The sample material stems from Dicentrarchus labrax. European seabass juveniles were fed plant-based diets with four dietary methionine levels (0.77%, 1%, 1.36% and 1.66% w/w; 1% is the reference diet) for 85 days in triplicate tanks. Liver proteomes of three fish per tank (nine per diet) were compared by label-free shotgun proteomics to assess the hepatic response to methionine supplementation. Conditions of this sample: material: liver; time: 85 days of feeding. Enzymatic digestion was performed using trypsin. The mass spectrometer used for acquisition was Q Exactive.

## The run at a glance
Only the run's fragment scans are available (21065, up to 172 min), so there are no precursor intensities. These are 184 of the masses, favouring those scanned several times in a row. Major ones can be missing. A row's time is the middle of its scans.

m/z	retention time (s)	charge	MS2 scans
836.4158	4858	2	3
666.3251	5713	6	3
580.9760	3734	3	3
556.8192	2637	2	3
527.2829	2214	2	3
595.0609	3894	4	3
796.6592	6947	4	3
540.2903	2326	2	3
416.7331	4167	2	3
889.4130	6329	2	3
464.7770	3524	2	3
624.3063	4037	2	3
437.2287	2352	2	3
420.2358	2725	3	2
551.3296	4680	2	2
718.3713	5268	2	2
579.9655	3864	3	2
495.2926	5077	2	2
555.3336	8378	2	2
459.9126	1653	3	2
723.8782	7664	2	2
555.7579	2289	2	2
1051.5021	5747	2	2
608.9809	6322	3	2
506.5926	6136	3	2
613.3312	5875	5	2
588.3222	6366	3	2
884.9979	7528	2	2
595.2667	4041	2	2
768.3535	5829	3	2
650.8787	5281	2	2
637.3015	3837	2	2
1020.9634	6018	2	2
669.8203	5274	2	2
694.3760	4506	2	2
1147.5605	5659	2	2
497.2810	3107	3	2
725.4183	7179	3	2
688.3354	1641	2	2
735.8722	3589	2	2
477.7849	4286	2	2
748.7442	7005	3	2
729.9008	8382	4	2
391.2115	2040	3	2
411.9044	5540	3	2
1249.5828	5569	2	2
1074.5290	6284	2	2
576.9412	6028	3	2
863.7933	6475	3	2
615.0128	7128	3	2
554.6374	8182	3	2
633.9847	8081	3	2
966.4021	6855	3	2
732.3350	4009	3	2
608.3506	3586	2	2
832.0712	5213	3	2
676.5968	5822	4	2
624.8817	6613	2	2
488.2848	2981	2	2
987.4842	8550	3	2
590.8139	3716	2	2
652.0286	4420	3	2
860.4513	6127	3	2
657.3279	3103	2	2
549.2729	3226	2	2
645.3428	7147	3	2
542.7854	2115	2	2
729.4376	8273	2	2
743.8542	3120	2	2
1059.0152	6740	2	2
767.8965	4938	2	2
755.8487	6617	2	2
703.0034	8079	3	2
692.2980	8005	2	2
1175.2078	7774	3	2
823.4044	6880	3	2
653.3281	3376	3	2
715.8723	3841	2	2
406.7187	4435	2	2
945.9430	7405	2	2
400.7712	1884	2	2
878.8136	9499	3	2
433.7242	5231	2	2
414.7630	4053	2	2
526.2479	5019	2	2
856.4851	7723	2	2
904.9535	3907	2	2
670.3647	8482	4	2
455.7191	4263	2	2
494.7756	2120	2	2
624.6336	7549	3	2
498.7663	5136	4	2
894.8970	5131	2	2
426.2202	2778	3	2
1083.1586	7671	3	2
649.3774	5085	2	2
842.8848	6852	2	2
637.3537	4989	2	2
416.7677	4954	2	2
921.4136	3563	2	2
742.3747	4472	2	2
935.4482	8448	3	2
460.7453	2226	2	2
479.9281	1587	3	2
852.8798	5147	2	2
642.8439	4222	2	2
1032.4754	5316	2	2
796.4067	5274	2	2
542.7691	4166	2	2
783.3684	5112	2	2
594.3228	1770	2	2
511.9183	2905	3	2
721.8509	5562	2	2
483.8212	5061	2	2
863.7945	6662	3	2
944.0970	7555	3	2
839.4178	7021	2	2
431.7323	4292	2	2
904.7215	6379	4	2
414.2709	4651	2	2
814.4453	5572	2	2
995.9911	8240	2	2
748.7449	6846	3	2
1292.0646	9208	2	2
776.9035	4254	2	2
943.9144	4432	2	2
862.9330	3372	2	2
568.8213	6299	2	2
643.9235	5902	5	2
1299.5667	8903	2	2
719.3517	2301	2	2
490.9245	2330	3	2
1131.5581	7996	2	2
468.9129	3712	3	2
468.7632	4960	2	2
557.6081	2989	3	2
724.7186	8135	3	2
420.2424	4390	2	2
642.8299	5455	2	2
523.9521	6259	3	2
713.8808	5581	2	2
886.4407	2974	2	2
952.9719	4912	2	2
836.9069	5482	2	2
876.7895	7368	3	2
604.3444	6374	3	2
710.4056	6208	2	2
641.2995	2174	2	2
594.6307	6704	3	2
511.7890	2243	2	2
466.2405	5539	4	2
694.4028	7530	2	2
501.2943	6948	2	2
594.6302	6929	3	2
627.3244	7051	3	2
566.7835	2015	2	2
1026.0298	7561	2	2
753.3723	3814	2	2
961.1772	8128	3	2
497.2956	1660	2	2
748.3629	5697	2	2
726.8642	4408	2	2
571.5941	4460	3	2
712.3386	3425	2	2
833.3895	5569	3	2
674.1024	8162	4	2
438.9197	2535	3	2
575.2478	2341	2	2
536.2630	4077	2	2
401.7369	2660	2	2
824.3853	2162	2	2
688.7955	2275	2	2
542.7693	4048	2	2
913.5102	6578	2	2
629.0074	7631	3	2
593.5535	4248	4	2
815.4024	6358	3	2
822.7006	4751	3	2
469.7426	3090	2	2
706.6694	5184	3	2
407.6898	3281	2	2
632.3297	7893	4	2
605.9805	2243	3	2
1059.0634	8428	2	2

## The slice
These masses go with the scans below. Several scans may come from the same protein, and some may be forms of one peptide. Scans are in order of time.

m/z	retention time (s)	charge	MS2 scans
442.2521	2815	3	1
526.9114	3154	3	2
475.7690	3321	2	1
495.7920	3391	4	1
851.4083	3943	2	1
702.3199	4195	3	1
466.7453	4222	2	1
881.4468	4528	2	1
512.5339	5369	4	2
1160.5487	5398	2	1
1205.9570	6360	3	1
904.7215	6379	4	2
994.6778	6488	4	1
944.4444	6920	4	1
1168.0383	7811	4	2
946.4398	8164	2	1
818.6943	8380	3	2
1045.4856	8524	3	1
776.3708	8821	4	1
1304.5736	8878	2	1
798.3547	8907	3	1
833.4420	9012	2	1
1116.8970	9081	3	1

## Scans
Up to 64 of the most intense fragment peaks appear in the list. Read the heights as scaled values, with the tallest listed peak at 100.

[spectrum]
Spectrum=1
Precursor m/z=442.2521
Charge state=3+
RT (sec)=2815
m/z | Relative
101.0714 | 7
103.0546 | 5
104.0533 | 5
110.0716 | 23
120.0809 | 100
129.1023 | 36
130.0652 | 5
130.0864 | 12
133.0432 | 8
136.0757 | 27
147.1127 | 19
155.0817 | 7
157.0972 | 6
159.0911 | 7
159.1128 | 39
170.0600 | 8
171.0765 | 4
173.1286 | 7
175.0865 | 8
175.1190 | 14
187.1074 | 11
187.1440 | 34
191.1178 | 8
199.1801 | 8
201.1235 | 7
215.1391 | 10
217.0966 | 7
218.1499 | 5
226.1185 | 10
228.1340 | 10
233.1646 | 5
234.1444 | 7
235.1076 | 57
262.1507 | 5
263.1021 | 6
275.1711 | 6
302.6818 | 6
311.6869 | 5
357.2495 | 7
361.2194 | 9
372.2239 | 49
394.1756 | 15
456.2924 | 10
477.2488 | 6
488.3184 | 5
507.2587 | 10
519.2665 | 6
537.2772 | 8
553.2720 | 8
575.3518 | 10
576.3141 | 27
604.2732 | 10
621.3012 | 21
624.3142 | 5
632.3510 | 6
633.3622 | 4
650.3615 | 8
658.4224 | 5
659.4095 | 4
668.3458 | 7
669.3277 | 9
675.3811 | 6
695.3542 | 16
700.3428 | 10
Likeliest peptide: LQHGTIVGFPGAK
Confidence in the match: 99%
Source protein: glutamate dehydrogenase [NAD(P)(+)] (glud1b, A0A8C4IDJ8)
Labelled peaks: {"Q immonium": 101.0714, "H immonium": 110.0716, "F immonium": 120.0809, "y1-H2O": 129.1023, "y1-NH3": 130.0864, "y1": 147.1127, "y2-NH3": 201.1235, "y2": 218.1499, "internal PGA": 226.1185, "y3": 275.1711, "y4": 372.2239, "b5-H2O": 519.2665, "b5": 537.2772, "y6": 576.3141, "b6-H2O": 632.3510, "b6": 650.3615, "y7": 675.3811}

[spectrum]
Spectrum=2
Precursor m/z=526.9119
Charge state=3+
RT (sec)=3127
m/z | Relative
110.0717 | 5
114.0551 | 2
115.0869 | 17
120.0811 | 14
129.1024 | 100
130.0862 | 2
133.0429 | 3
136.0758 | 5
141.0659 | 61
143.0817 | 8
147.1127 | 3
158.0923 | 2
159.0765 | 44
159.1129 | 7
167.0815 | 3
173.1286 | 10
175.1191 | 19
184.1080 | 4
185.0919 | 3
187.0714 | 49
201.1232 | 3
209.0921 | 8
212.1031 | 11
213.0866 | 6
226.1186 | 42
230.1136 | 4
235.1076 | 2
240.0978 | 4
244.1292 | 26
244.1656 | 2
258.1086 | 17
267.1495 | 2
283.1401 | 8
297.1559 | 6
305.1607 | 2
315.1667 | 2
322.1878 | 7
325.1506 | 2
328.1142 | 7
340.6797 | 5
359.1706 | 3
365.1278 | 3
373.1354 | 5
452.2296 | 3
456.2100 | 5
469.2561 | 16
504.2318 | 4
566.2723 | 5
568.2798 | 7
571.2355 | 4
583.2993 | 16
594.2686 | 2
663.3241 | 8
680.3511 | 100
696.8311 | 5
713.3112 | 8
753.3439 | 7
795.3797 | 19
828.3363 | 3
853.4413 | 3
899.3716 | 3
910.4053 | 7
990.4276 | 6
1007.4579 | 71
Likeliest peptide: ADAADKPDDPNFFR
Confidence in the match: 99%
Source protein: glutamate dehydrogenase [NAD(P)(+)] (glud1b, A0A8C4IDJ8)
Labelled peaks: {"internal AA-CO": 115.0869, "F immonium": 120.0811, "internal AA": 143.0817, "y1-NH3": 158.0923, "a2": 159.0765, "y1": 175.1191, "internal PN-CO": 184.1080, "internal PD-CO": 185.0919, "b2": 187.0714, "internal PN": 212.1031, "internal PD": 213.0866, "a3": 230.1136, "b3-H2O": 240.0978, "internal DK": 244.1292, "b3": 258.1086, "y2-NH3": 305.1607, "internal ADK": 315.1667, "y2": 322.1878, "internal PDD": 328.1142, "y5++": 340.6797, "internal PNF": 359.1706, "internal DAAD": 373.1354, "y3-NH3": 452.2296, "internal DKPD": 456.2100, "y3": 469.2561, "y8++": 504.2318, "y4-NH3": 566.2723, "y9++": 568.2798, "y4": 583.2993, "y5-NH3": 663.3241, "y5": 680.3511, "y12++": 696.8311, "y6": 795.3797, "b9": 899.3716, "y7": 910.4053, "y8-NH3": 990.4276, "y8": 1007.4579}

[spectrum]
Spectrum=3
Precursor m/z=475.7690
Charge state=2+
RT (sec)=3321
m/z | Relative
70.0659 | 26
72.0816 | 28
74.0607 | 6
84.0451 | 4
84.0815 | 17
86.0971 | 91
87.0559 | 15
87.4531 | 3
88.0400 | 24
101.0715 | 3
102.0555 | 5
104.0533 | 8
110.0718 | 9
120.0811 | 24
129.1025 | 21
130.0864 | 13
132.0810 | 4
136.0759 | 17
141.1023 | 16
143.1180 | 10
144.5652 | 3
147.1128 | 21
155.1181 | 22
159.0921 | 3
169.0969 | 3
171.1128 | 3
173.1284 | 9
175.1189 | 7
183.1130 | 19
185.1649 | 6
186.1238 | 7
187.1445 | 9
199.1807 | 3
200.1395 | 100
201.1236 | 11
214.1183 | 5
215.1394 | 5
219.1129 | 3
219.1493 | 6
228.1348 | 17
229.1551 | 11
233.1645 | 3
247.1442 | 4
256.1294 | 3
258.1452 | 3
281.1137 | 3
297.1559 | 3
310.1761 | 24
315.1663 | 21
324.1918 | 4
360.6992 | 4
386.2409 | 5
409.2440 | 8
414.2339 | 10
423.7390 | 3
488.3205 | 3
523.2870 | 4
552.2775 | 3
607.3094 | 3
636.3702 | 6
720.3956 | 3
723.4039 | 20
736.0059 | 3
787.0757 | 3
Likeliest peptide: NISLNVYK
Confidence in the match: 99%
Source protein: POTRA domain-containing protein (A0A8C4DSE8)
Labelled peaks: {"V immonium": 72.0816, "K-NH3 immonium": 84.0815, "L/I immonium": 86.0971, "a1": 87.0559, "y1-H2O": 129.1025, "y1-NH3": 130.0864, "Y immonium": 136.0759, "y1": 147.1128, "internal IS-CO": 173.1284, "internal IS-H2O": 183.1130, "internal NV-CO": 186.1238, "a2": 200.1395, "internal IS": 201.1236, "internal NV": 214.1183, "b2": 228.1348, "b3-H2O": 297.1559, "y2": 310.1761, "b3": 315.1663, "y3": 409.2440, "internal SLNV": 414.2339, "y4": 523.2870, "y5": 636.3702, "y6": 723.4039}

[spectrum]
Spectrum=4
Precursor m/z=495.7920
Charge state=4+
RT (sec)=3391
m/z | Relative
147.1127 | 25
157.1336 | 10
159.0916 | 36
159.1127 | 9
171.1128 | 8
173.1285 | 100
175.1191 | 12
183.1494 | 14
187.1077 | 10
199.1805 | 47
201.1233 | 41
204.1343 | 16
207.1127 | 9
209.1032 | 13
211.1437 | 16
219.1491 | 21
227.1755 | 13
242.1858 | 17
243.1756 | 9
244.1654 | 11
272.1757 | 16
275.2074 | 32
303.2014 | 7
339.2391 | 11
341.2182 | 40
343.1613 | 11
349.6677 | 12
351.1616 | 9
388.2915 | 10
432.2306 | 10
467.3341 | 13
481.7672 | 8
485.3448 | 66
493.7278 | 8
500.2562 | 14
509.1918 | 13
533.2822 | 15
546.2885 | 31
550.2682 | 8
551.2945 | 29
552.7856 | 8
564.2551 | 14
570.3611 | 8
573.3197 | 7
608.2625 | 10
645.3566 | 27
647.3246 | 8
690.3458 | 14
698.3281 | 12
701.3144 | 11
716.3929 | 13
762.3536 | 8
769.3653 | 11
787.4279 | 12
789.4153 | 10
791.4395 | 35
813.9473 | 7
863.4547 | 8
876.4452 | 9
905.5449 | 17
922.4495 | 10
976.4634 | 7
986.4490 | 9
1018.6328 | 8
Likeliest peptide: IIKPC(cam)NHVLSVSFPIKK
Confidence in the match: 99%
Source protein: a variant or close relative of glutamate dehydrogenase [NAD(P)(+)] (glud1b, A0A8C4IDJ8)
Labelled peaks: {"y1": 147.1127, "a2": 199.1805, "b2": 227.1755, "y4++": 243.1756, "y2": 275.2074, "internal IKP": 339.2391, "y3": 388.2915, "b7++": 432.2306, "y4-H2O": 467.3341, "b8++": 481.7672, "y4": 485.3448, "internal PC(cam)NH": 509.1918, "internal PC(cam)NHV": 608.2625, "b7": 863.4547, "y8": 905.5449, "y9": 1018.6328}

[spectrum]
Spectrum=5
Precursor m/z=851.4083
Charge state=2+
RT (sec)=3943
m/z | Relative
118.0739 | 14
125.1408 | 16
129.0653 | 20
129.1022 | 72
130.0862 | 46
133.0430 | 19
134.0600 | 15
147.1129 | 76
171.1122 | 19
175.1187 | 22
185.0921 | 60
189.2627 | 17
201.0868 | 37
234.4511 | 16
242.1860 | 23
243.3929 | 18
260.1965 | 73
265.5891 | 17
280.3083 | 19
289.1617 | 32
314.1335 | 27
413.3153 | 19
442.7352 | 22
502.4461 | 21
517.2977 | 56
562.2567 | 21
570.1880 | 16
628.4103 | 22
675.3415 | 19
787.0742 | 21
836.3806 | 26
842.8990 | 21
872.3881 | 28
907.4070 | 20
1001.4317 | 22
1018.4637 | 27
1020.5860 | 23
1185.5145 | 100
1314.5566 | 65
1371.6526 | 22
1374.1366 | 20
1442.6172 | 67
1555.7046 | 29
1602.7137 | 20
Likeliest peptide: (ac)-AAEPTREWSDEQLK
Confidence in the match: 90%
Source protein: peptidylprolyl isomerase (fkbp3, A0A8P4KM48)
Labelled peaks: {"y1-H2O": 129.1022, "y1-NH3": 130.0862, "y1": 147.1129, "b2": 185.0921, "internal AE": 201.0868, "y2-H2O": 242.1860, "y2": 260.1965, "b3": 314.1335, "y4": 517.2977, "precursor-NH3++": 842.8990, "b10": 1185.5145, "b11": 1314.5566, "y11-NH3": 1371.6526, "b12": 1442.6172, "b13": 1555.7046}

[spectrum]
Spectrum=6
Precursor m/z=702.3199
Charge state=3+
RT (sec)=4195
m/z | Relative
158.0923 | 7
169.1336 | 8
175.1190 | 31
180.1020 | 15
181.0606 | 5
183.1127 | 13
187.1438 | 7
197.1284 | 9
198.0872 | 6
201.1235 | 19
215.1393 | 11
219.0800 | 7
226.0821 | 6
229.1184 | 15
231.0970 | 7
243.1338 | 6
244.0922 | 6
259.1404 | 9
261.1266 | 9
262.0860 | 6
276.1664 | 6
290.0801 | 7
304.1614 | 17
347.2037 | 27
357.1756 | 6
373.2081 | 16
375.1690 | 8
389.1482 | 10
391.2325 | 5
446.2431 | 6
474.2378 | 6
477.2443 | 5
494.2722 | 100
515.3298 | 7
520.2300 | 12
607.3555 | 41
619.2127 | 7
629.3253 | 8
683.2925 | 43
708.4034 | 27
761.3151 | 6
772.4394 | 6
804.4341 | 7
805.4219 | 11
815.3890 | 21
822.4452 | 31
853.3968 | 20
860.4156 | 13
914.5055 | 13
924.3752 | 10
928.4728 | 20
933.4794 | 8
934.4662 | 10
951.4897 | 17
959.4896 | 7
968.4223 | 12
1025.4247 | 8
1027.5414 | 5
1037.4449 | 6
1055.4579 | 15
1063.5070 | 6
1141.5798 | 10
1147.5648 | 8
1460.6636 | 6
Likeliest peptide: LDC(cam)EKDYTEENTIFATR
Confidence in the match: 99%
Source protein: Polysaccharide biosynthesis domain containing 1 (pbdc1, A0A8P4GFD7)
Labelled peaks: {"y1-NH3": 158.0923, "y1": 175.1190, "internal TI-CO": 187.1438, "internal TI-H2O": 197.1284, "a2": 201.1235, "internal TI": 215.1393, "internal EN-H2O": 226.0821, "b2": 229.1184, "internal TE": 231.0970, "internal EN": 244.0922, "y2-NH3": 259.1404, "internal C(cam)E-CO": 262.0860, "y2": 276.1664, "internal C(cam)E": 290.0801, "y3": 347.2037, "b3": 389.1482, "y4-NH3": 477.2443, "y4": 494.2722, "y5": 607.3555, "y6": 708.4034, "b6": 761.3151, "y7-H2O": 804.4341, "y7-NH3": 805.4219, "y7": 822.4452, "b7": 924.3752, "y8-H2O": 933.4794, "y8-NH3": 934.4662, "y8": 951.4897, "b8": 1025.4247, "y9-NH3": 1063.5070}

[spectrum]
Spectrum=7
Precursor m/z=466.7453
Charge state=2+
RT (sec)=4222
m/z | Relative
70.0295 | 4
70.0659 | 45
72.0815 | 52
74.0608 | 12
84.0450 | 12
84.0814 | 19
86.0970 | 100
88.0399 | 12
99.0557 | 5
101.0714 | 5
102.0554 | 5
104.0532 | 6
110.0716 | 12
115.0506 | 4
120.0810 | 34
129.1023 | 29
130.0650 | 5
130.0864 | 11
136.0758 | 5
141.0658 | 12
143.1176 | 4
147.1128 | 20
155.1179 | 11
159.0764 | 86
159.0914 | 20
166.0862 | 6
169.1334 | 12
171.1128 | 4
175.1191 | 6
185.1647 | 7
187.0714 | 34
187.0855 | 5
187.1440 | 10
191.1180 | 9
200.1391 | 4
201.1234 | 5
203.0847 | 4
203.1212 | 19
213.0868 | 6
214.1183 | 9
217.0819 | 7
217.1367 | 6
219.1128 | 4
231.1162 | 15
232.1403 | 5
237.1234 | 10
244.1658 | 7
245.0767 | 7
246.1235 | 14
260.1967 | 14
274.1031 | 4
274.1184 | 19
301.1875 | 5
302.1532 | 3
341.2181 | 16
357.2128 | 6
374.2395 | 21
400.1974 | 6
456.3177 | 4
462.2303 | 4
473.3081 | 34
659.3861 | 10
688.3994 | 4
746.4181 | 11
Likeliest peptide: DASWVNLK
Confidence in the match: 99%
Source protein: NADP-dependent oxidoreductase domain-containing protein (A0A8C4FD51)
Labelled peaks: {"V immonium": 72.0815, "K-NH3 immonium": 84.0814, "L/I immonium": 86.0970, "a1": 88.0399, "y1-H2O": 129.1023, "y1-NH3": 130.0864, "y1": 147.1128, "a2": 159.0764, "W immonium": 159.0914, "b2": 187.0714, "internal VN": 214.1183, "internal SW-CO": 246.1235, "y2": 260.1967, "b3": 274.1031, "internal SW": 274.1184, "y3-NH3": 357.2128, "y3": 374.2395, "internal WVN": 400.1974, "y4": 473.3081, "y5": 659.3861, "y6": 746.4181}

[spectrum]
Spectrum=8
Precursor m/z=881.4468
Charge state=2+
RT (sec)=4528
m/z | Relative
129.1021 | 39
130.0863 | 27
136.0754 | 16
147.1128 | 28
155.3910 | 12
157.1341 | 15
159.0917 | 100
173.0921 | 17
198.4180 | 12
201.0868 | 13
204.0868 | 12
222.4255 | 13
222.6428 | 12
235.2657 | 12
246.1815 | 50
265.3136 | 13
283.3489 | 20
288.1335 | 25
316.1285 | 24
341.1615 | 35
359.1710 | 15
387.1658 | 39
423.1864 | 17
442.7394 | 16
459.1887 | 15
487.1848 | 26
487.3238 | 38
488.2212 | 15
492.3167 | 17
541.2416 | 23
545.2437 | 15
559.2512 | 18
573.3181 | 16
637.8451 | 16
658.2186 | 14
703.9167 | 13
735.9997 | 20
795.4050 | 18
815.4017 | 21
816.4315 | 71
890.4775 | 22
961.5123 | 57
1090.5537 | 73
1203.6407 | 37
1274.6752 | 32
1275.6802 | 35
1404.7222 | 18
Likeliest peptide: ATWEALEAC(cam)KDAGLVK
Confidence in the match: 99%
Source protein: NADP-dependent oxidoreductase domain-containing protein (A0A8C4FD51)
Labelled peaks: {"y1-H2O": 129.1021, "y1-NH3": 130.0863, "y1": 147.1128, "W immonium": 159.0917, "b2": 173.0921, "internal EA": 201.0868, "y2": 246.1815, "internal TW": 288.1335, "internal WE": 316.1285, "b3-H2O": 341.1615, "b3": 359.1710, "internal WEA": 387.1658, "y5": 487.3238, "b5-H2O": 541.2416, "b5": 559.2512, "y12++": 637.8451, "y14++": 795.4050, "y8": 890.4775, "y9": 961.5123, "y10": 1090.5537, "y11": 1203.6407, "y12": 1274.6752, "y12 isotope": 1275.6802}

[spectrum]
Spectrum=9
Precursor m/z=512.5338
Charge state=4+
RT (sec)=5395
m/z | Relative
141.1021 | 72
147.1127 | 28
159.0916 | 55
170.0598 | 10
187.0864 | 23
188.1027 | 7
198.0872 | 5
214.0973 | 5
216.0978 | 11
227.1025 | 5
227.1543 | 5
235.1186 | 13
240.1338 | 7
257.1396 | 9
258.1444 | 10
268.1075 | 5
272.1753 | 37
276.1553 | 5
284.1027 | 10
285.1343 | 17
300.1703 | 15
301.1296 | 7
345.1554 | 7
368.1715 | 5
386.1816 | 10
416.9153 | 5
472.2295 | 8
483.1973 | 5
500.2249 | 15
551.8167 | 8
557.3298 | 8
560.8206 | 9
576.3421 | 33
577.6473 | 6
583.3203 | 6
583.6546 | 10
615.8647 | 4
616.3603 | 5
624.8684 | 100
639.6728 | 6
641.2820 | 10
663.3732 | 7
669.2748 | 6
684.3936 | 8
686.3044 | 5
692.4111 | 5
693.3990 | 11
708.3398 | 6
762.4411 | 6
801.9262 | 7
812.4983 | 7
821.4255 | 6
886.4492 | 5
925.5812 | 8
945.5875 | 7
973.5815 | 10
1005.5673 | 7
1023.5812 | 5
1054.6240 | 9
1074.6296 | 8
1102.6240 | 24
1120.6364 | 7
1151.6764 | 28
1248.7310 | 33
Likeliest peptide: LWNTFHPPELVRPALEK
Confidence in the match: 99%
Source protein: NADP-dependent oxidoreductase domain-containing protein (A0A8C4FD51)
Labelled peaks: {"y1": 147.1127, "W immonium": 159.0916, "internal NT-CO": 188.1027, "internal NT-H2O": 198.0872, "internal NT": 216.0978, "internal PE": 227.1025, "internal HP": 235.1186, "internal FH-CO": 257.1396, "y2-H2O": 258.1444, "a2": 272.1753, "y2": 276.1553, "internal FH": 285.1343, "b2": 300.1703, "internal WN": 301.1296, "internal TFH-H2O": 368.1715, "internal TFH": 386.1816, "y11+++": 416.9153, "internal NTFH": 500.2249, "y5": 557.3298, "y10++": 576.3421, "y15+++": 583.3203, "y15+++ isotope": 583.6546, "y11-H2O++": 615.8647, "y11-NH3++": 616.3603, "y11++": 624.8684, "y12-H2O++": 684.3936, "internal PPELVR": 692.4111, "y12++": 693.3990, "y7": 812.4983, "b14-NH3++": 821.4255, "y8": 925.5812, "y9": 1054.6240, "y10": 1151.6764, "y11": 1248.7310}

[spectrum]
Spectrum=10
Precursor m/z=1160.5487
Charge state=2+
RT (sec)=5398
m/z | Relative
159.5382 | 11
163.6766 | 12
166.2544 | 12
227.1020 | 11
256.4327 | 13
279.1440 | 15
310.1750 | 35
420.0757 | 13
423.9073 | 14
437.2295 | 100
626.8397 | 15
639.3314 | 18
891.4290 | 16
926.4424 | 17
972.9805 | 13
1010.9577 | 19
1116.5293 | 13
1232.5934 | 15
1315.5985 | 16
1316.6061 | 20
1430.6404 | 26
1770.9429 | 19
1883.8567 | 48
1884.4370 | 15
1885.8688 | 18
Likeliest peptide: WIHPEIDNPEYTADSEIYK
Confidence in the match: 90%
Source protein: Calreticulin (A0A8P4GRU2)
Labelled peaks: {"internal PE": 227.1020, "y2": 310.1750, "b3": 437.2295, "y5": 639.3314, "b7": 891.4290, "y8": 926.4424, "y17++": 1010.9577, "y11": 1315.5985, "y11 isotope": 1316.6061, "y16": 1883.8567}

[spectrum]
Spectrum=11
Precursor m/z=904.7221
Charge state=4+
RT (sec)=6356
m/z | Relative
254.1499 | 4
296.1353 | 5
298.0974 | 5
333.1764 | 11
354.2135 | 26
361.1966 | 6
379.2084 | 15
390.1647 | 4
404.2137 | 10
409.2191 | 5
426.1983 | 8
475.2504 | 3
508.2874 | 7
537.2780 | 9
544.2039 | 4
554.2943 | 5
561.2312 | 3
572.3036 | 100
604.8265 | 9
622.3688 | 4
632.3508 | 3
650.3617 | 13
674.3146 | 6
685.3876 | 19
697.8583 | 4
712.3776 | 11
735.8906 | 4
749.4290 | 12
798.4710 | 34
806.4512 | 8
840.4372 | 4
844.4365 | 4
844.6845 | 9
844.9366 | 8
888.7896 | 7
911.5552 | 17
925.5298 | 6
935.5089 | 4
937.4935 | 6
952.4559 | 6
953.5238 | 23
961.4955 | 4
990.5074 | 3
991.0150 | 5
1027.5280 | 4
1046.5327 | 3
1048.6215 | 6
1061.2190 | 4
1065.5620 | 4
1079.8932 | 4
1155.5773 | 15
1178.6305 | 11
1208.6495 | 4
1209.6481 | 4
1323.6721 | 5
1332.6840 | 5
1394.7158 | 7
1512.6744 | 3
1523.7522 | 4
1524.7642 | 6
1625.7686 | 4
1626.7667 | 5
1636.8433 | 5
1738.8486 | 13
Likeliest peptide: LQHGTIVGFPGAKPYEGNILEADC(cam)HILIPAAGEK
Confidence in the match: 99%
Source protein: glutamate dehydrogenase [NAD(P)(+)] (glud1b, A0A8C4IDJ8)
Labelled peaks: {"internal HGT": 296.1353, "internal C(cam)H": 298.0974, "y3": 333.1764, "internal PGAK": 354.2135, "b3-H2O": 361.1966, "b3": 379.2084, "internal PYE": 390.1647, "y4": 404.2137, "internal HGTI": 409.2191, "internal PAAGE": 426.1983, "y5": 475.2504, "b5": 537.2780, "internal PYEGN": 561.2312, "y6": 572.3036, "y11++": 604.8265, "a6": 622.3688, "b6-H2O": 632.3508, "b6": 650.3617, "internal PYEGNI": 674.3146, "y7": 685.3876, "y13++": 697.8583, "b7": 749.4290, "y8": 798.4710, "b8": 806.4512, "y32++++": 844.4365, "y32++++ isotope": 844.6845, "y32++++ 2nd isotope": 844.9366, "y9": 911.5552, "a9": 925.5298, "b9-H2O": 935.5089, "b9": 953.5238, "y10": 1048.6215, "y31+++": 1079.8932, "y21++": 1155.5773, "b12": 1178.6305, "y11": 1208.6495, "y11 isotope": 1209.6481, "y12": 1323.6721, "y13": 1394.7158, "y14": 1523.7522, "y14 isotope": 1524.7642, "y15": 1636.8433}

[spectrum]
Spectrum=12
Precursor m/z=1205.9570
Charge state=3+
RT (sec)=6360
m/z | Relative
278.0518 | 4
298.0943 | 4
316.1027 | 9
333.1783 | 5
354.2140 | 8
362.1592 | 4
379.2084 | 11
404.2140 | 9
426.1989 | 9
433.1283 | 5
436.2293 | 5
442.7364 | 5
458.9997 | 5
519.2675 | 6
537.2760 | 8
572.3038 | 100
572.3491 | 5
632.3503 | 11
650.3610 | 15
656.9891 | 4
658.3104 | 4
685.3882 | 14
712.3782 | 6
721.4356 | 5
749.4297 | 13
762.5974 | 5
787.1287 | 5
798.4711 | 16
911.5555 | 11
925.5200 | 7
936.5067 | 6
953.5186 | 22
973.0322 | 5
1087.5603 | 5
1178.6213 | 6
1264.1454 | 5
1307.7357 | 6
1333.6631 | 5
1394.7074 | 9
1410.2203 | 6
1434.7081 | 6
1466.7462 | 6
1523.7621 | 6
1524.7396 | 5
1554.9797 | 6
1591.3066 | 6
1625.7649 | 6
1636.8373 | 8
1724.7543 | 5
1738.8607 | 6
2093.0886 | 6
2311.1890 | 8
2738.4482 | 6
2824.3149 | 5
Same neutral mass as scan 11, at another charge and at about the same time. The peaks in common include scan 11's y4, y6, y7, y8, y9, y13, y14 and y15.
Likeliest peptide: LQHGTIVGFPGAKPYEGNILEADC(cam)HILIPAAGEK
Confidence in the match: 90%
Source protein: glutamate dehydrogenase [NAD(P)(+)] (glud1b, A0A8C4IDJ8)
Labelled peaks: {"internal C(cam)H": 298.0943, "y3": 333.1783, "internal PGAK": 354.2140, "b3": 379.2084, "y4": 404.2140, "internal PAAGE": 426.1989, "b4": 436.2293, "b5-H2O": 519.2675, "b5": 537.2760, "y6": 572.3038, "b6-H2O": 632.3503, "b6": 650.3610, "y7": 685.3882, "a7": 721.4356, "b7": 749.4297, "y8": 798.4711, "y9": 911.5555, "a9": 925.5200, "b9": 953.5186, "b12": 1178.6213, "y13": 1394.7074, "y14": 1523.7621, "y15": 1636.8373}

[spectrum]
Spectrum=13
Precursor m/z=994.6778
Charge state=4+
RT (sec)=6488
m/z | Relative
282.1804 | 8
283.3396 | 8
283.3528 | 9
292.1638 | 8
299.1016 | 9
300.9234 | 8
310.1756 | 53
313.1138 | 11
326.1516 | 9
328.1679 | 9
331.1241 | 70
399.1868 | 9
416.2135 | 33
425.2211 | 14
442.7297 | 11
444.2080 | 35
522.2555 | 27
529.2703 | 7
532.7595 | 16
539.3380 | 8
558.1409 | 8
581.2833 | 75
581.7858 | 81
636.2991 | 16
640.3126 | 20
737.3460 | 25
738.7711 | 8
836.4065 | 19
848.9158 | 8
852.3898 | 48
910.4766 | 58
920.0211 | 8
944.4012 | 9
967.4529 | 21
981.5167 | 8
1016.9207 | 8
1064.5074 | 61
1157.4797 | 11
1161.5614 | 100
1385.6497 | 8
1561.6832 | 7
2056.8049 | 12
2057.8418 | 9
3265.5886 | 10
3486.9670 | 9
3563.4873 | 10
Likeliest peptide: SENIPDPDAKKPDDWDDEMDGEWEPPMVTNPDYK
Confidence in the match: 90%
Source protein: Calreticulin (A0A8P4GRU2)
Labelled peaks: {"y2-H2O": 292.1638, "y2": 310.1756, "b3-H2O": 313.1138, "internal PPM": 326.1516, "internal PMV": 328.1679, "b3": 331.1241, "a4": 416.2135, "internal PPMV": 425.2211, "b4": 444.2080, "y4": 522.2555, "y9++": 532.7595, "y10++": 581.2833, "y10++ isotope": 581.7858, "y5": 636.2991, "internal PPMVTN": 640.3126, "y6": 737.3460, "y7": 836.4065, "y8": 967.4529, "y9": 1064.5074, "b20++": 1157.4797, "y10": 1161.5614}

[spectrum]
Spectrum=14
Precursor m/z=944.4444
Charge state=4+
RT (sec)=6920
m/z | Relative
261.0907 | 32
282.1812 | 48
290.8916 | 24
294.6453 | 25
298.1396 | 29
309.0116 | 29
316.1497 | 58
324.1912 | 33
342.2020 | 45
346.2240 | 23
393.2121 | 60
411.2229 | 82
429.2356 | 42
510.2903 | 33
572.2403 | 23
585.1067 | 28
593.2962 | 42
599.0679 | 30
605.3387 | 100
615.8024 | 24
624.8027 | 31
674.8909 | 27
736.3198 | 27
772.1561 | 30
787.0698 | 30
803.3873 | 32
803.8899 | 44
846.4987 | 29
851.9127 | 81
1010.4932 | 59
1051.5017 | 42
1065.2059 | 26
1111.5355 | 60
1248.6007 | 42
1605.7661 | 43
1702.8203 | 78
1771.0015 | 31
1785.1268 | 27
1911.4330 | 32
Likeliest peptide: EVLSVEMTSTNVEWLHGC(cam)PPPYHTFEEPAYVR
Confidence in the match: 90%
Source protein: Cytochrome c oxidase subunit 1 (COX1, A0A0A7BWM0)
Labelled peaks: {"internal EM": 261.0907, "internal EPA": 298.1396, "internal SVE": 316.1497, "b3-H2O": 324.1912, "b3": 342.2020, "b4-H2O": 411.2229, "b4": 429.2356, "b5-H2O": 510.2903, "y5": 605.3387, "y10-H2O++": 615.8024, "y10++": 624.8027, "y13++": 803.3873, "y13++ isotope": 803.8899, "y14++": 851.9127, "y8": 1010.4932, "y9": 1111.5355, "y10": 1248.6007, "y14": 1702.8203}

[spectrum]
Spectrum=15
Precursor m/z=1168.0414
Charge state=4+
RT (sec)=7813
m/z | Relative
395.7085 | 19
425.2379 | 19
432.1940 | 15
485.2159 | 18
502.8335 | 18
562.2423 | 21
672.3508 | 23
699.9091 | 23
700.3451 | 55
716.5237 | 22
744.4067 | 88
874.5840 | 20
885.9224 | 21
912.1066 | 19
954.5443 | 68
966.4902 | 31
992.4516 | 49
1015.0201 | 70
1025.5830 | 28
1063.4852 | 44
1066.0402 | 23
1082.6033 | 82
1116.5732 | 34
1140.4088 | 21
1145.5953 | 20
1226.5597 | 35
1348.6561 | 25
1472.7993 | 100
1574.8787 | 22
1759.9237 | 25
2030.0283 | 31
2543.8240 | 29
Likeliest peptide: no confident match

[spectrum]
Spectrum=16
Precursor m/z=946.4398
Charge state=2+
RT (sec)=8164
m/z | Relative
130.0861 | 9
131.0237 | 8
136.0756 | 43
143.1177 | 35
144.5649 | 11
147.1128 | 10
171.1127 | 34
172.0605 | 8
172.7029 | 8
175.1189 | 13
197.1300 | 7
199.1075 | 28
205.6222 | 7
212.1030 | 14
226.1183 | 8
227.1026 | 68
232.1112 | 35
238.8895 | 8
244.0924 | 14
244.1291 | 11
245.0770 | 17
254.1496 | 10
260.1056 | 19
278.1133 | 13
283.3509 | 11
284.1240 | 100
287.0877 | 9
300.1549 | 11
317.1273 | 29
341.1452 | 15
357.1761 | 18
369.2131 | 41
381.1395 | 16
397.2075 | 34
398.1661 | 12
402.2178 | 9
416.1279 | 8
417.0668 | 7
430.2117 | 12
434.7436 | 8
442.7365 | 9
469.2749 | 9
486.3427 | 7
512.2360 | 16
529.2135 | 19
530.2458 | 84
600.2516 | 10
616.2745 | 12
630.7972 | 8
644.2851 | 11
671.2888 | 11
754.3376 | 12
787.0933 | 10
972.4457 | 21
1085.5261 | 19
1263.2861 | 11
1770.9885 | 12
Likeliest peptide: C(cam)VGIGEIDGAIYNPEGID
Confidence in the match: 90%
Source protein: glutamate dehydrogenase [NAD(P)(+)] (glud1b, A0A8C4IDJ8)
Labelled peaks: {"Y immonium": 136.0756, "a2": 232.1112, "internal DGA": 244.0924, "b2": 260.1056, "internal PEG": 284.1240, "internal IGE": 300.1549, "b3": 317.1273, "internal NPE": 341.1452, "internal GIGE": 357.1761, "internal PEGI": 397.2075, "internal NPEG": 398.1661, "a4": 402.2178, "b4": 430.2117, "y5-H2O": 512.2360, "y5": 530.2458, "b6": 616.2745, "y6": 644.2851, "b10": 972.4457, "b11": 1085.5261}

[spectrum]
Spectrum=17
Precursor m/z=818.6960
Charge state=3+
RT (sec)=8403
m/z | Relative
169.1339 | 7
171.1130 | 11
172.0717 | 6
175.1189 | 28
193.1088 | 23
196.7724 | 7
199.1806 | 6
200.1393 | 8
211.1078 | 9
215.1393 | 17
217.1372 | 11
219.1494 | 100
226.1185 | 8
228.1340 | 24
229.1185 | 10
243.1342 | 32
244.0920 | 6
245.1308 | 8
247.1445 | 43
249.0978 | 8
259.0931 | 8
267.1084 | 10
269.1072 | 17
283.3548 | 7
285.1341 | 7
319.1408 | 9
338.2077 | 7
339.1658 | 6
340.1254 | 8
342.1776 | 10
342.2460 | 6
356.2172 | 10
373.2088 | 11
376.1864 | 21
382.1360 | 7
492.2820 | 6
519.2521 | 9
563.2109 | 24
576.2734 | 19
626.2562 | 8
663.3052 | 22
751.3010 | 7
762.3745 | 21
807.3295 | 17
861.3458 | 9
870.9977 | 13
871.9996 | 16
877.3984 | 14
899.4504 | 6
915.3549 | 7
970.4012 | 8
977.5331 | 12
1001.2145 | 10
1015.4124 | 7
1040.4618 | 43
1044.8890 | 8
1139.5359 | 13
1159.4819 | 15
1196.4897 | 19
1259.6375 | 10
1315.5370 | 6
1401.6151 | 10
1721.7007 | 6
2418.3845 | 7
Likeliest peptide: FVELLMWSDHPEYPFHDEY
Confidence in the match: 85%
Labelled peaks: {"a2": 219.1494, "b2": 247.1445, "internal ELL-H2O": 338.2077, "internal SDH": 340.1254, "internal ELL": 356.2172, "b3": 376.1864, "internal HDE": 382.1360, "y4": 563.2109, "internal PFHDE": 626.2562, "y6": 807.3295, "y13++": 861.3458, "y7": 970.4012, "y9": 1196.4897, "y10-H2O": 1315.5370, "y13": 1721.7007}

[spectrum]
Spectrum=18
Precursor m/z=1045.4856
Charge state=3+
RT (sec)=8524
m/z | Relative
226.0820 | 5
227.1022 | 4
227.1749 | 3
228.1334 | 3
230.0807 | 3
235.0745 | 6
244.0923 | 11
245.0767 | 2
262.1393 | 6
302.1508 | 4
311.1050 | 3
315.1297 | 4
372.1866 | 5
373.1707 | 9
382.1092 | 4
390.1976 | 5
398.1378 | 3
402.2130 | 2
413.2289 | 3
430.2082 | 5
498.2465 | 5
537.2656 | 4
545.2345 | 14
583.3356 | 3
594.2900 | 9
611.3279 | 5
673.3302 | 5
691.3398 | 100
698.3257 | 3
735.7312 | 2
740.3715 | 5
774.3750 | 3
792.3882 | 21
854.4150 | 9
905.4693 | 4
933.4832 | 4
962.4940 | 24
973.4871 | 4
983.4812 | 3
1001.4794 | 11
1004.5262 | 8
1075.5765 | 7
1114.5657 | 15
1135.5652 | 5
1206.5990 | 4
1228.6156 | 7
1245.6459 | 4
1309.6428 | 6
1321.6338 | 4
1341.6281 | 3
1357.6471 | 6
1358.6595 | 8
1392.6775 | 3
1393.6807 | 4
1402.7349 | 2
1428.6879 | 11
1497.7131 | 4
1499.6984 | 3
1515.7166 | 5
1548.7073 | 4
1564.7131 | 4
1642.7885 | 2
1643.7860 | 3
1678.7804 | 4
Likeliest peptide: GVFHGIENFINEASYM(ox)SM(ox)LGLTPGFQDK
Confidence in the match: 90%
Source protein: glutamate dehydrogenase [NAD(P)(+)] (glud1b, A0A8C4IDJ8)
Labelled peaks: {"internal EN-H2O": 226.0820, "internal IN": 228.1334, "internal M(ox)S": 235.0745, "internal EN": 244.0923, "y2": 262.1393, "internal PGF": 302.1508, "internal YM(ox)": 311.1050, "internal NEA": 315.1297, "y3-H2O": 372.1866, "y3-NH3": 373.1707, "internal M(ox)SM(ox)": 382.1092, "y3": 390.1976, "internal SYM(ox)": 398.1378, "internal PGFQ": 430.2082, "b5": 498.2465, "y4": 537.2656, "internal PGFQD": 545.2345, "a6": 583.3356, "y5": 594.2900, "b6": 611.3279, "y6-H2O": 673.3302, "y6": 691.3398, "b7": 740.3715, "y7-H2O": 774.3750, "y7": 792.3882, "b8": 854.4150, "y8": 905.4693, "y9": 962.4940, "a9": 973.4871, "b9": 1001.4794, "y10": 1075.5765, "b10": 1114.5657, "b11": 1228.6156, "y12-CH4SO": 1245.6459, "y12": 1309.6428, "b12": 1357.6471, "b12 isotope": 1358.6595, "y13-CH4SO": 1392.6775, "y13-CH4SO isotope": 1393.6807, "b13": 1428.6879, "b14-H2O": 1497.7131, "b14": 1515.7166, "b15": 1678.7804}

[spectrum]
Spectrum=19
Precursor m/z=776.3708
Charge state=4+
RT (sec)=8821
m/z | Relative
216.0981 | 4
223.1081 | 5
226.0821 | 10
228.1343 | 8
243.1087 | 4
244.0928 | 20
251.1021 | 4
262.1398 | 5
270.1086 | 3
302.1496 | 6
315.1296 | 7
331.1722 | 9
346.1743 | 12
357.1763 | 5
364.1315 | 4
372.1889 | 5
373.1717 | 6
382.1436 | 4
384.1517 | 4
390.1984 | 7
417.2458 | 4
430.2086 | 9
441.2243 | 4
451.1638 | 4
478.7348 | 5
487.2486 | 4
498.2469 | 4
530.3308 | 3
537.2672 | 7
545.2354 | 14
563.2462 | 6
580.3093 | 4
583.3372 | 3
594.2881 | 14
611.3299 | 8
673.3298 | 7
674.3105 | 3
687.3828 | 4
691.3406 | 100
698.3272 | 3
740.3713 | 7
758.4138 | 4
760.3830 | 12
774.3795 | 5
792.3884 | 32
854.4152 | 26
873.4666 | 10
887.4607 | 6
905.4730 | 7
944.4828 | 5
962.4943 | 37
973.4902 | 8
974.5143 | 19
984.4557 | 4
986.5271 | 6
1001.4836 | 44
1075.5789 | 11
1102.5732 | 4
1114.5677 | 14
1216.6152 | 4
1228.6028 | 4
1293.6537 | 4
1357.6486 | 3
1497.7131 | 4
Compared with scan 18, the neutral mass is about 31.98 Da lighter. Shared peaks include that scan's y3, y4, y5, y6, y7, y8, y9 and y10.
Likeliest peptide: GVFHGIENFINEASYMSMLGLTPGFQDK
Confidence in the match: 99%
Source protein: glutamate dehydrogenase [NAD(P)(+)] (glud1b, A0A8C4IDJ8)
Labelled peaks: {"internal EN-CO": 216.0981, "internal SY-CO": 223.1081, "internal EN-H2O": 226.0821, "internal IN": 228.1343, "internal EN": 244.0928, "internal SY": 251.1021, "y2": 262.1398, "internal PGF": 302.1496, "internal NEA": 315.1296, "y6++": 346.1743, "internal IEN": 357.1763, "internal SYM-H2O": 364.1315, "y3-H2O": 372.1889, "y3-NH3": 373.1717, "internal SYM": 382.1436, "y3": 390.1984, "internal PGFQ": 430.2086, "b4": 441.2243, "b5": 498.2469, "y4": 537.2672, "internal PGFQD": 545.2354, "a6": 583.3372, "y5": 594.2881, "b6": 611.3299, "y6-H2O": 673.3298, "y6-NH3": 674.3105, "y6": 691.3406, "b7": 740.3713, "y7-H2O": 774.3795, "y7": 792.3884, "b8": 854.4152, "y8-H2O": 887.4607, "y8": 905.4730, "y9-H2O": 944.4828, "y9": 962.4943, "a9": 973.4902, "b9-NH3": 984.4557, "b9": 1001.4836, "y10": 1075.5789, "b10": 1114.5677, "b11": 1228.6028, "y12": 1293.6537, "b12": 1357.6486, "b14-H2O": 1497.7131}

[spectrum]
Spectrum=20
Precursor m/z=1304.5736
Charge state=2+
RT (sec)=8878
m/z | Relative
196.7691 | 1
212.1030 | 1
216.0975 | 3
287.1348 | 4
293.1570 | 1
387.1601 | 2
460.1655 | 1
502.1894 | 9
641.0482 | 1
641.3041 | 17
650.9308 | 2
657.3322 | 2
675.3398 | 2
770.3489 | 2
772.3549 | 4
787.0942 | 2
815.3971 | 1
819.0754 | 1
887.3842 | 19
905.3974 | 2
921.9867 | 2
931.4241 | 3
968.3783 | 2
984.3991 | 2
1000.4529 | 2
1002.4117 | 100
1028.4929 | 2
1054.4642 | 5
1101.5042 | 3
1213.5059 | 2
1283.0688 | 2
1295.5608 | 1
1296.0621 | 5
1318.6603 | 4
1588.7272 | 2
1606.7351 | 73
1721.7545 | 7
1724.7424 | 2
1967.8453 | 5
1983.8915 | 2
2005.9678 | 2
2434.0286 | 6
Likeliest peptide: SQAVDRDDDPNFFTMVEGFFDR
Confidence in the match: 99%
Source protein: a variant or close relative of glutamate dehydrogenase [NAD(P)(+)] (glud1b, A0A8C4IDJ8)
Labelled peaks: {"internal PN": 212.1030, "b2": 216.0975, "b3": 287.1348, "internal DRD": 387.1601, "internal DRDD": 502.1894, "y5": 641.3041, "b6": 657.3322, "y6": 770.3489, "b7": 772.3549, "b8": 887.3842, "b9-H2O": 984.3991, "y8": 1000.4529, "b9": 1002.4117, "y17++": 1054.4642, "y9": 1101.5042, "b11": 1213.5059, "precursor-H2O++": 1295.5608, "precursor-NH3++": 1296.0621, "y13-H2O": 1588.7272, "y13": 1606.7351, "y14": 1721.7545, "b17": 1967.8453, "b21": 2434.0286}

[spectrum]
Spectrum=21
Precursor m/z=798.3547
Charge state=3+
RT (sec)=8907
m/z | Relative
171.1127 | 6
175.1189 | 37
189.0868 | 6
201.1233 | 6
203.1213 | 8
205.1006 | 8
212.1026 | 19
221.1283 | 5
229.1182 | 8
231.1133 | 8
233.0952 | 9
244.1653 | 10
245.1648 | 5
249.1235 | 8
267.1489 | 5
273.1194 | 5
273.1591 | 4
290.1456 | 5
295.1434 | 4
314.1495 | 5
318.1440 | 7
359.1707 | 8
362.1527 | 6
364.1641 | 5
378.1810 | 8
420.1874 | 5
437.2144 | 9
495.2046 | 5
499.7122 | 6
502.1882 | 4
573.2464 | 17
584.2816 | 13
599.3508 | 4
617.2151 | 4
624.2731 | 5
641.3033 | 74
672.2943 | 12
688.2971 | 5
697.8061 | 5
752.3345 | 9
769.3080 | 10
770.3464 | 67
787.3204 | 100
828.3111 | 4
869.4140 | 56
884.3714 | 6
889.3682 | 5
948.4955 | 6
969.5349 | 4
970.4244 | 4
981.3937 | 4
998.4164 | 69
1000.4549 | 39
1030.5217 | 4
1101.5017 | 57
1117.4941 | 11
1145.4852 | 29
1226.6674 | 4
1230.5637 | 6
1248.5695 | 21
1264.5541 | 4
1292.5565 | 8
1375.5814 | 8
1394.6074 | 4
Against scan 20, this peptide measures about 215.09 Da lighter. Shared peaks include scan 20's y5, y6, y8 and y9. Moved by the same mass: that scan's b8 to 672.2943 (b6 here), b9 to 787.3204 (b7 here), b11 to 998.4164 (b9 here).
Likeliest peptide: AVDRDDDPNFFTMVEGFFDR
Confidence in the match: 99%
Source protein: a variant or close relative of glutamate dehydrogenase [NAD(P)(+)] (glud1b, A0A8C4IDJ8)
Labelled peaks: {"b2": 171.1127, "y1": 175.1189, "internal VE-CO": 201.1233, "internal TM-CO": 205.1006, "internal PN": 212.1026, "internal FT-CO": 221.1283, "internal VE": 229.1182, "internal FT-H2O": 231.1133, "internal TM": 233.0952, "internal FT": 249.1235, "internal FF-CO": 267.1489, "y2-NH3": 273.1194, "y2": 290.1456, "internal FF": 295.1434, "internal PNF": 359.1707, "y3-NH3": 420.1874, "y3": 437.2144, "b9++": 499.7122, "internal DRDD": 502.1882, "b10++": 573.2464, "y4": 584.2816, "y5-NH3": 624.2731, "y5": 641.3033, "b6": 672.2943, "b12-H2O++": 688.2971, "y6-H2O": 752.3345, "b7-H2O": 769.3080, "y6": 770.3464, "b7": 787.3204, "y7": 869.4140, "b8": 884.3714, "a9": 970.4244, "b9-NH3": 981.3937, "b9": 998.4164, "y8": 1000.4549, "y9": 1101.5017, "a10": 1117.4941, "b10": 1145.4852, "y10-H2O": 1230.5637, "y10": 1248.5695, "a11": 1264.5541, "b11": 1292.5565, "b12-H2O": 1375.5814}

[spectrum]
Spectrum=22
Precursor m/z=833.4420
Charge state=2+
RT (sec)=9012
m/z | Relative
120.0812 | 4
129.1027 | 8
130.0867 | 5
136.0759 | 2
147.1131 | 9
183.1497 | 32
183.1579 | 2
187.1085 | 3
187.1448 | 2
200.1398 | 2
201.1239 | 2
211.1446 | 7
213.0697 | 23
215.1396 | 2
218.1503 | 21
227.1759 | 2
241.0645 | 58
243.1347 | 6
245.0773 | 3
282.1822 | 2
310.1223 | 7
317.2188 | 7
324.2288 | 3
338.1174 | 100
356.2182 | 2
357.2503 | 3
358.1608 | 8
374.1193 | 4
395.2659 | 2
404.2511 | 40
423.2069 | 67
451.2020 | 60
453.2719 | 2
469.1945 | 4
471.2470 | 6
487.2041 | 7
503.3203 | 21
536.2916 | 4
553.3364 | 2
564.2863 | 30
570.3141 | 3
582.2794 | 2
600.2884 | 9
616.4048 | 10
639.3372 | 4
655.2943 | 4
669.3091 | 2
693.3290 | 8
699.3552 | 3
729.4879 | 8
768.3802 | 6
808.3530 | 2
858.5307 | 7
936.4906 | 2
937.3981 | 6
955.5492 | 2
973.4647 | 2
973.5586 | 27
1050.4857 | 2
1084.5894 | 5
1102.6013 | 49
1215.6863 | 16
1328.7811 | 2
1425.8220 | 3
Likeliest peptide: C(pyrocam)PPLLEDELLVSVAK
Confidence in the match: 75%
Source protein: NADP-dependent oxidoreductase domain-containing protein (A0A8C4FD51), if the peptide is right
Labelled peaks: {"y1-H2O": 129.1027, "y1-NH3": 130.0867, "y1": 147.1131, "internal PL-CO": 183.1497, "internal VS": 187.1085, "y2-H2O": 200.1398, "y2-NH3": 201.1239, "internal PL": 211.1446, "a2": 213.0697, "internal LE-CO": 215.1396, "y2": 218.1503, "internal LL": 227.1759, "b2": 241.0645, "internal LE": 243.1347, "internal ED": 245.0773, "a3": 310.1223, "y3": 317.2188, "internal PLL": 324.2288, "b3": 338.1174, "internal LLE": 356.2182, "internal LED": 358.1608, "internal EDE": 374.1193, "y4": 404.2511, "a4": 423.2069, "b4": 451.2020, "internal PLLE": 453.2719, "internal LLED": 471.2470, "internal LEDE": 487.2041, "y5": 503.3203, "a5": 536.2916, "b5": 564.2863, "y6": 616.4048, "b6": 693.3290, "y7": 729.4879, "b7": 808.3530, "y8": 858.5307, "b8": 937.3981, "y9-H2O": 955.5492, "y9": 973.5586, "b9": 1050.4857, "y10-H2O": 1084.5894, "y10": 1102.6013, "y11": 1215.6863, "y12": 1328.7811, "y13": 1425.8220}

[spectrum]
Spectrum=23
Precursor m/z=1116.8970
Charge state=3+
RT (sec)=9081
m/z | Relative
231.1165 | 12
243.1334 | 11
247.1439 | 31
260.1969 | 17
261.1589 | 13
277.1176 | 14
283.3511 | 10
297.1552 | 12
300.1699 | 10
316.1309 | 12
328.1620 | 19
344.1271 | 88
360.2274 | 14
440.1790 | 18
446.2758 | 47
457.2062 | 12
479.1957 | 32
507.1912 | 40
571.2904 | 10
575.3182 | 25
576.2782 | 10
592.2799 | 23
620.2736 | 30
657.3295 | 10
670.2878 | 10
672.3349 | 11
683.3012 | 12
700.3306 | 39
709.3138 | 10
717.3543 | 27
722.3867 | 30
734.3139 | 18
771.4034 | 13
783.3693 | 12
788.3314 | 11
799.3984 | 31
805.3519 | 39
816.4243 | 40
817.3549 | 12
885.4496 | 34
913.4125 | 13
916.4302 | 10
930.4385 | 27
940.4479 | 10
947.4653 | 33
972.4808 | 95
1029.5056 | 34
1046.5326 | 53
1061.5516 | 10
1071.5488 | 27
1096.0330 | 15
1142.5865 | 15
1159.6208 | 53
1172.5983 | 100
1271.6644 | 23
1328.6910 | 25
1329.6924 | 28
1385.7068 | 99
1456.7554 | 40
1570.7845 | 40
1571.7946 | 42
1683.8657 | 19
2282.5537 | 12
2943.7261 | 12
Likeliest peptide: VFLENNVMVIPDMYLNAGGVTVSYFEWLK
Confidence in the match: 99%
Source protein: glutamate dehydrogenase [NAD(P)(+)] (glud1b, A0A8C4IDJ8)
Labelled peaks: {"internal VM": 231.1165, "internal LE": 243.1334, "b2": 247.1439, "y2": 260.1969, "internal FL": 261.1589, "internal FE": 277.1176, "internal WL": 300.1699, "internal EW": 316.1309, "internal NNV": 328.1620, "internal PDM": 344.1271, "b3": 360.2274, "internal YFE": 440.1790, "y3": 446.2758, "internal ENNV": 457.2062, "internal PDMY": 507.1912, "y4": 575.3182, "internal FEWL": 576.2782, "internal PDMYL": 620.2736, "b6-NH3": 700.3306, "b6": 717.3543, "y5": 722.3867, "internal PDMYLN": 734.3139, "b7-NH3": 799.3984, "b7": 816.4243, "y6": 885.4496, "b8-NH3": 930.4385, "b8": 947.4653, "y7": 972.4808, "b9-NH3": 1029.5056, "b9": 1046.5326, "y8": 1071.5488, "b10-NH3": 1142.5865, "b10": 1159.6208, "y9": 1172.5983, "y10": 1271.6644, "y11": 1328.6910, "y11 isotope": 1329.6924, "y12": 1385.7068, "y13": 1456.7554, "y14": 1570.7845, "y14 isotope": 1571.7946, "y15": 1683.8657}

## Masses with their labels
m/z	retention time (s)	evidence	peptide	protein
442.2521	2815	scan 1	LQHGTIVGFPGAK	glud1b
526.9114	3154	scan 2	ADAADKPDDPNFFR	glud1b
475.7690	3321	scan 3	NISLNVYK	POTRA domain-containing protein (A0A8C4DSE8)
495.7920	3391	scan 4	IIKPC(cam)NHVLSVSFPIKK	a variant or close relative of glud1b
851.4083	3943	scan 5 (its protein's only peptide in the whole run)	(ac)-AAEPTREWSDEQLK	fkbp3 (rests on one peptide)
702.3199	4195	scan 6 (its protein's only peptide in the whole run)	LDC(cam)EKDYTEENTIFATR	pbdc1 (rests on one peptide)
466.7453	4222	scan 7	DASWVNLK	NADP-dependent oxidoreductase domain-containing protein (A0A8C4FD51)
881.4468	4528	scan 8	ATWEALEAC(cam)KDAGLVK	NADP-dependent oxidoreductase domain-containing protein (A0A8C4FD51)
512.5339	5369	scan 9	LWNTFHPPELVRPALEK	NADP-dependent oxidoreductase domain-containing protein (A0A8C4FD51)
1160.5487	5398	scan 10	WIHPEIDNPEYTADSEIYK	Calreticulin (A0A8P4GRU2)
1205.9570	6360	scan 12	LQHGTIVGFPGAKPYEGNILEADC(cam)HILIPAAGEK	glud1b
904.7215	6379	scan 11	LQHGTIVGFPGAKPYEGNILEADC(cam)HILIPAAGEK	glud1b
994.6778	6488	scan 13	SENIPDPDAKKPDDWDDEMDGEWEPPMVTNPDYK	Calreticulin (A0A8P4GRU2)
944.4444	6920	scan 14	EVLSVEMTSTNVEWLHGC(cam)PPPYHTFEEPAYVR	COX1
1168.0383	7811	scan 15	not assigned	-
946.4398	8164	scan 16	C(cam)VGIGEIDGAIYNPEGID	glud1b
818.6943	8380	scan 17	FVELLMWSDHPEYPFHDEY	-
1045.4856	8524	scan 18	GVFHGIENFINEASYM(ox)SM(ox)LGLTPGFQDK	glud1b
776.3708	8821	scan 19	GVFHGIENFINEASYMSMLGLTPGFQDK	glud1b
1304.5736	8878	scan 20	SQAVDRDDDPNFFTMVEGFFDR	a variant or close relative of glud1b
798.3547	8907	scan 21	AVDRDDDPNFFTMVEGFFDR	a variant or close relative of glud1b
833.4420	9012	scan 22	C(pyrocam)PPLLEDELLVSVAK (uncertain)	NADP-dependent oxidoreductase domain-containing protein (A0A8C4FD51), if the peptide is right
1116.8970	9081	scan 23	VFLENNVMVIPDMYLNAGGVTVSYFEWLK	glud1b

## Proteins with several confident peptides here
- Scans 1, 2, 4, 11, 12, 16, 18, 19, 20, 21 and 23: 9 peptides of glutamate dehydrogenase [NAD(P)(+)] (glud1b, A0A8C4IDJ8) or of its close relatives.
- Scans 7, 8 and 9: 3 peptides of NADP-dependent oxidoreductase domain-containing protein (A0A8C4FD51). These scans cover residues 86-102, 147-162 and 225-232 of its 324 residues. Scan 22 may belong here too.
- Scans 10 and 13: 2 peptides of Calreticulin (A0A8P4GRU2). These scans cover residues 241-274 and 291-309 of its 427 residues.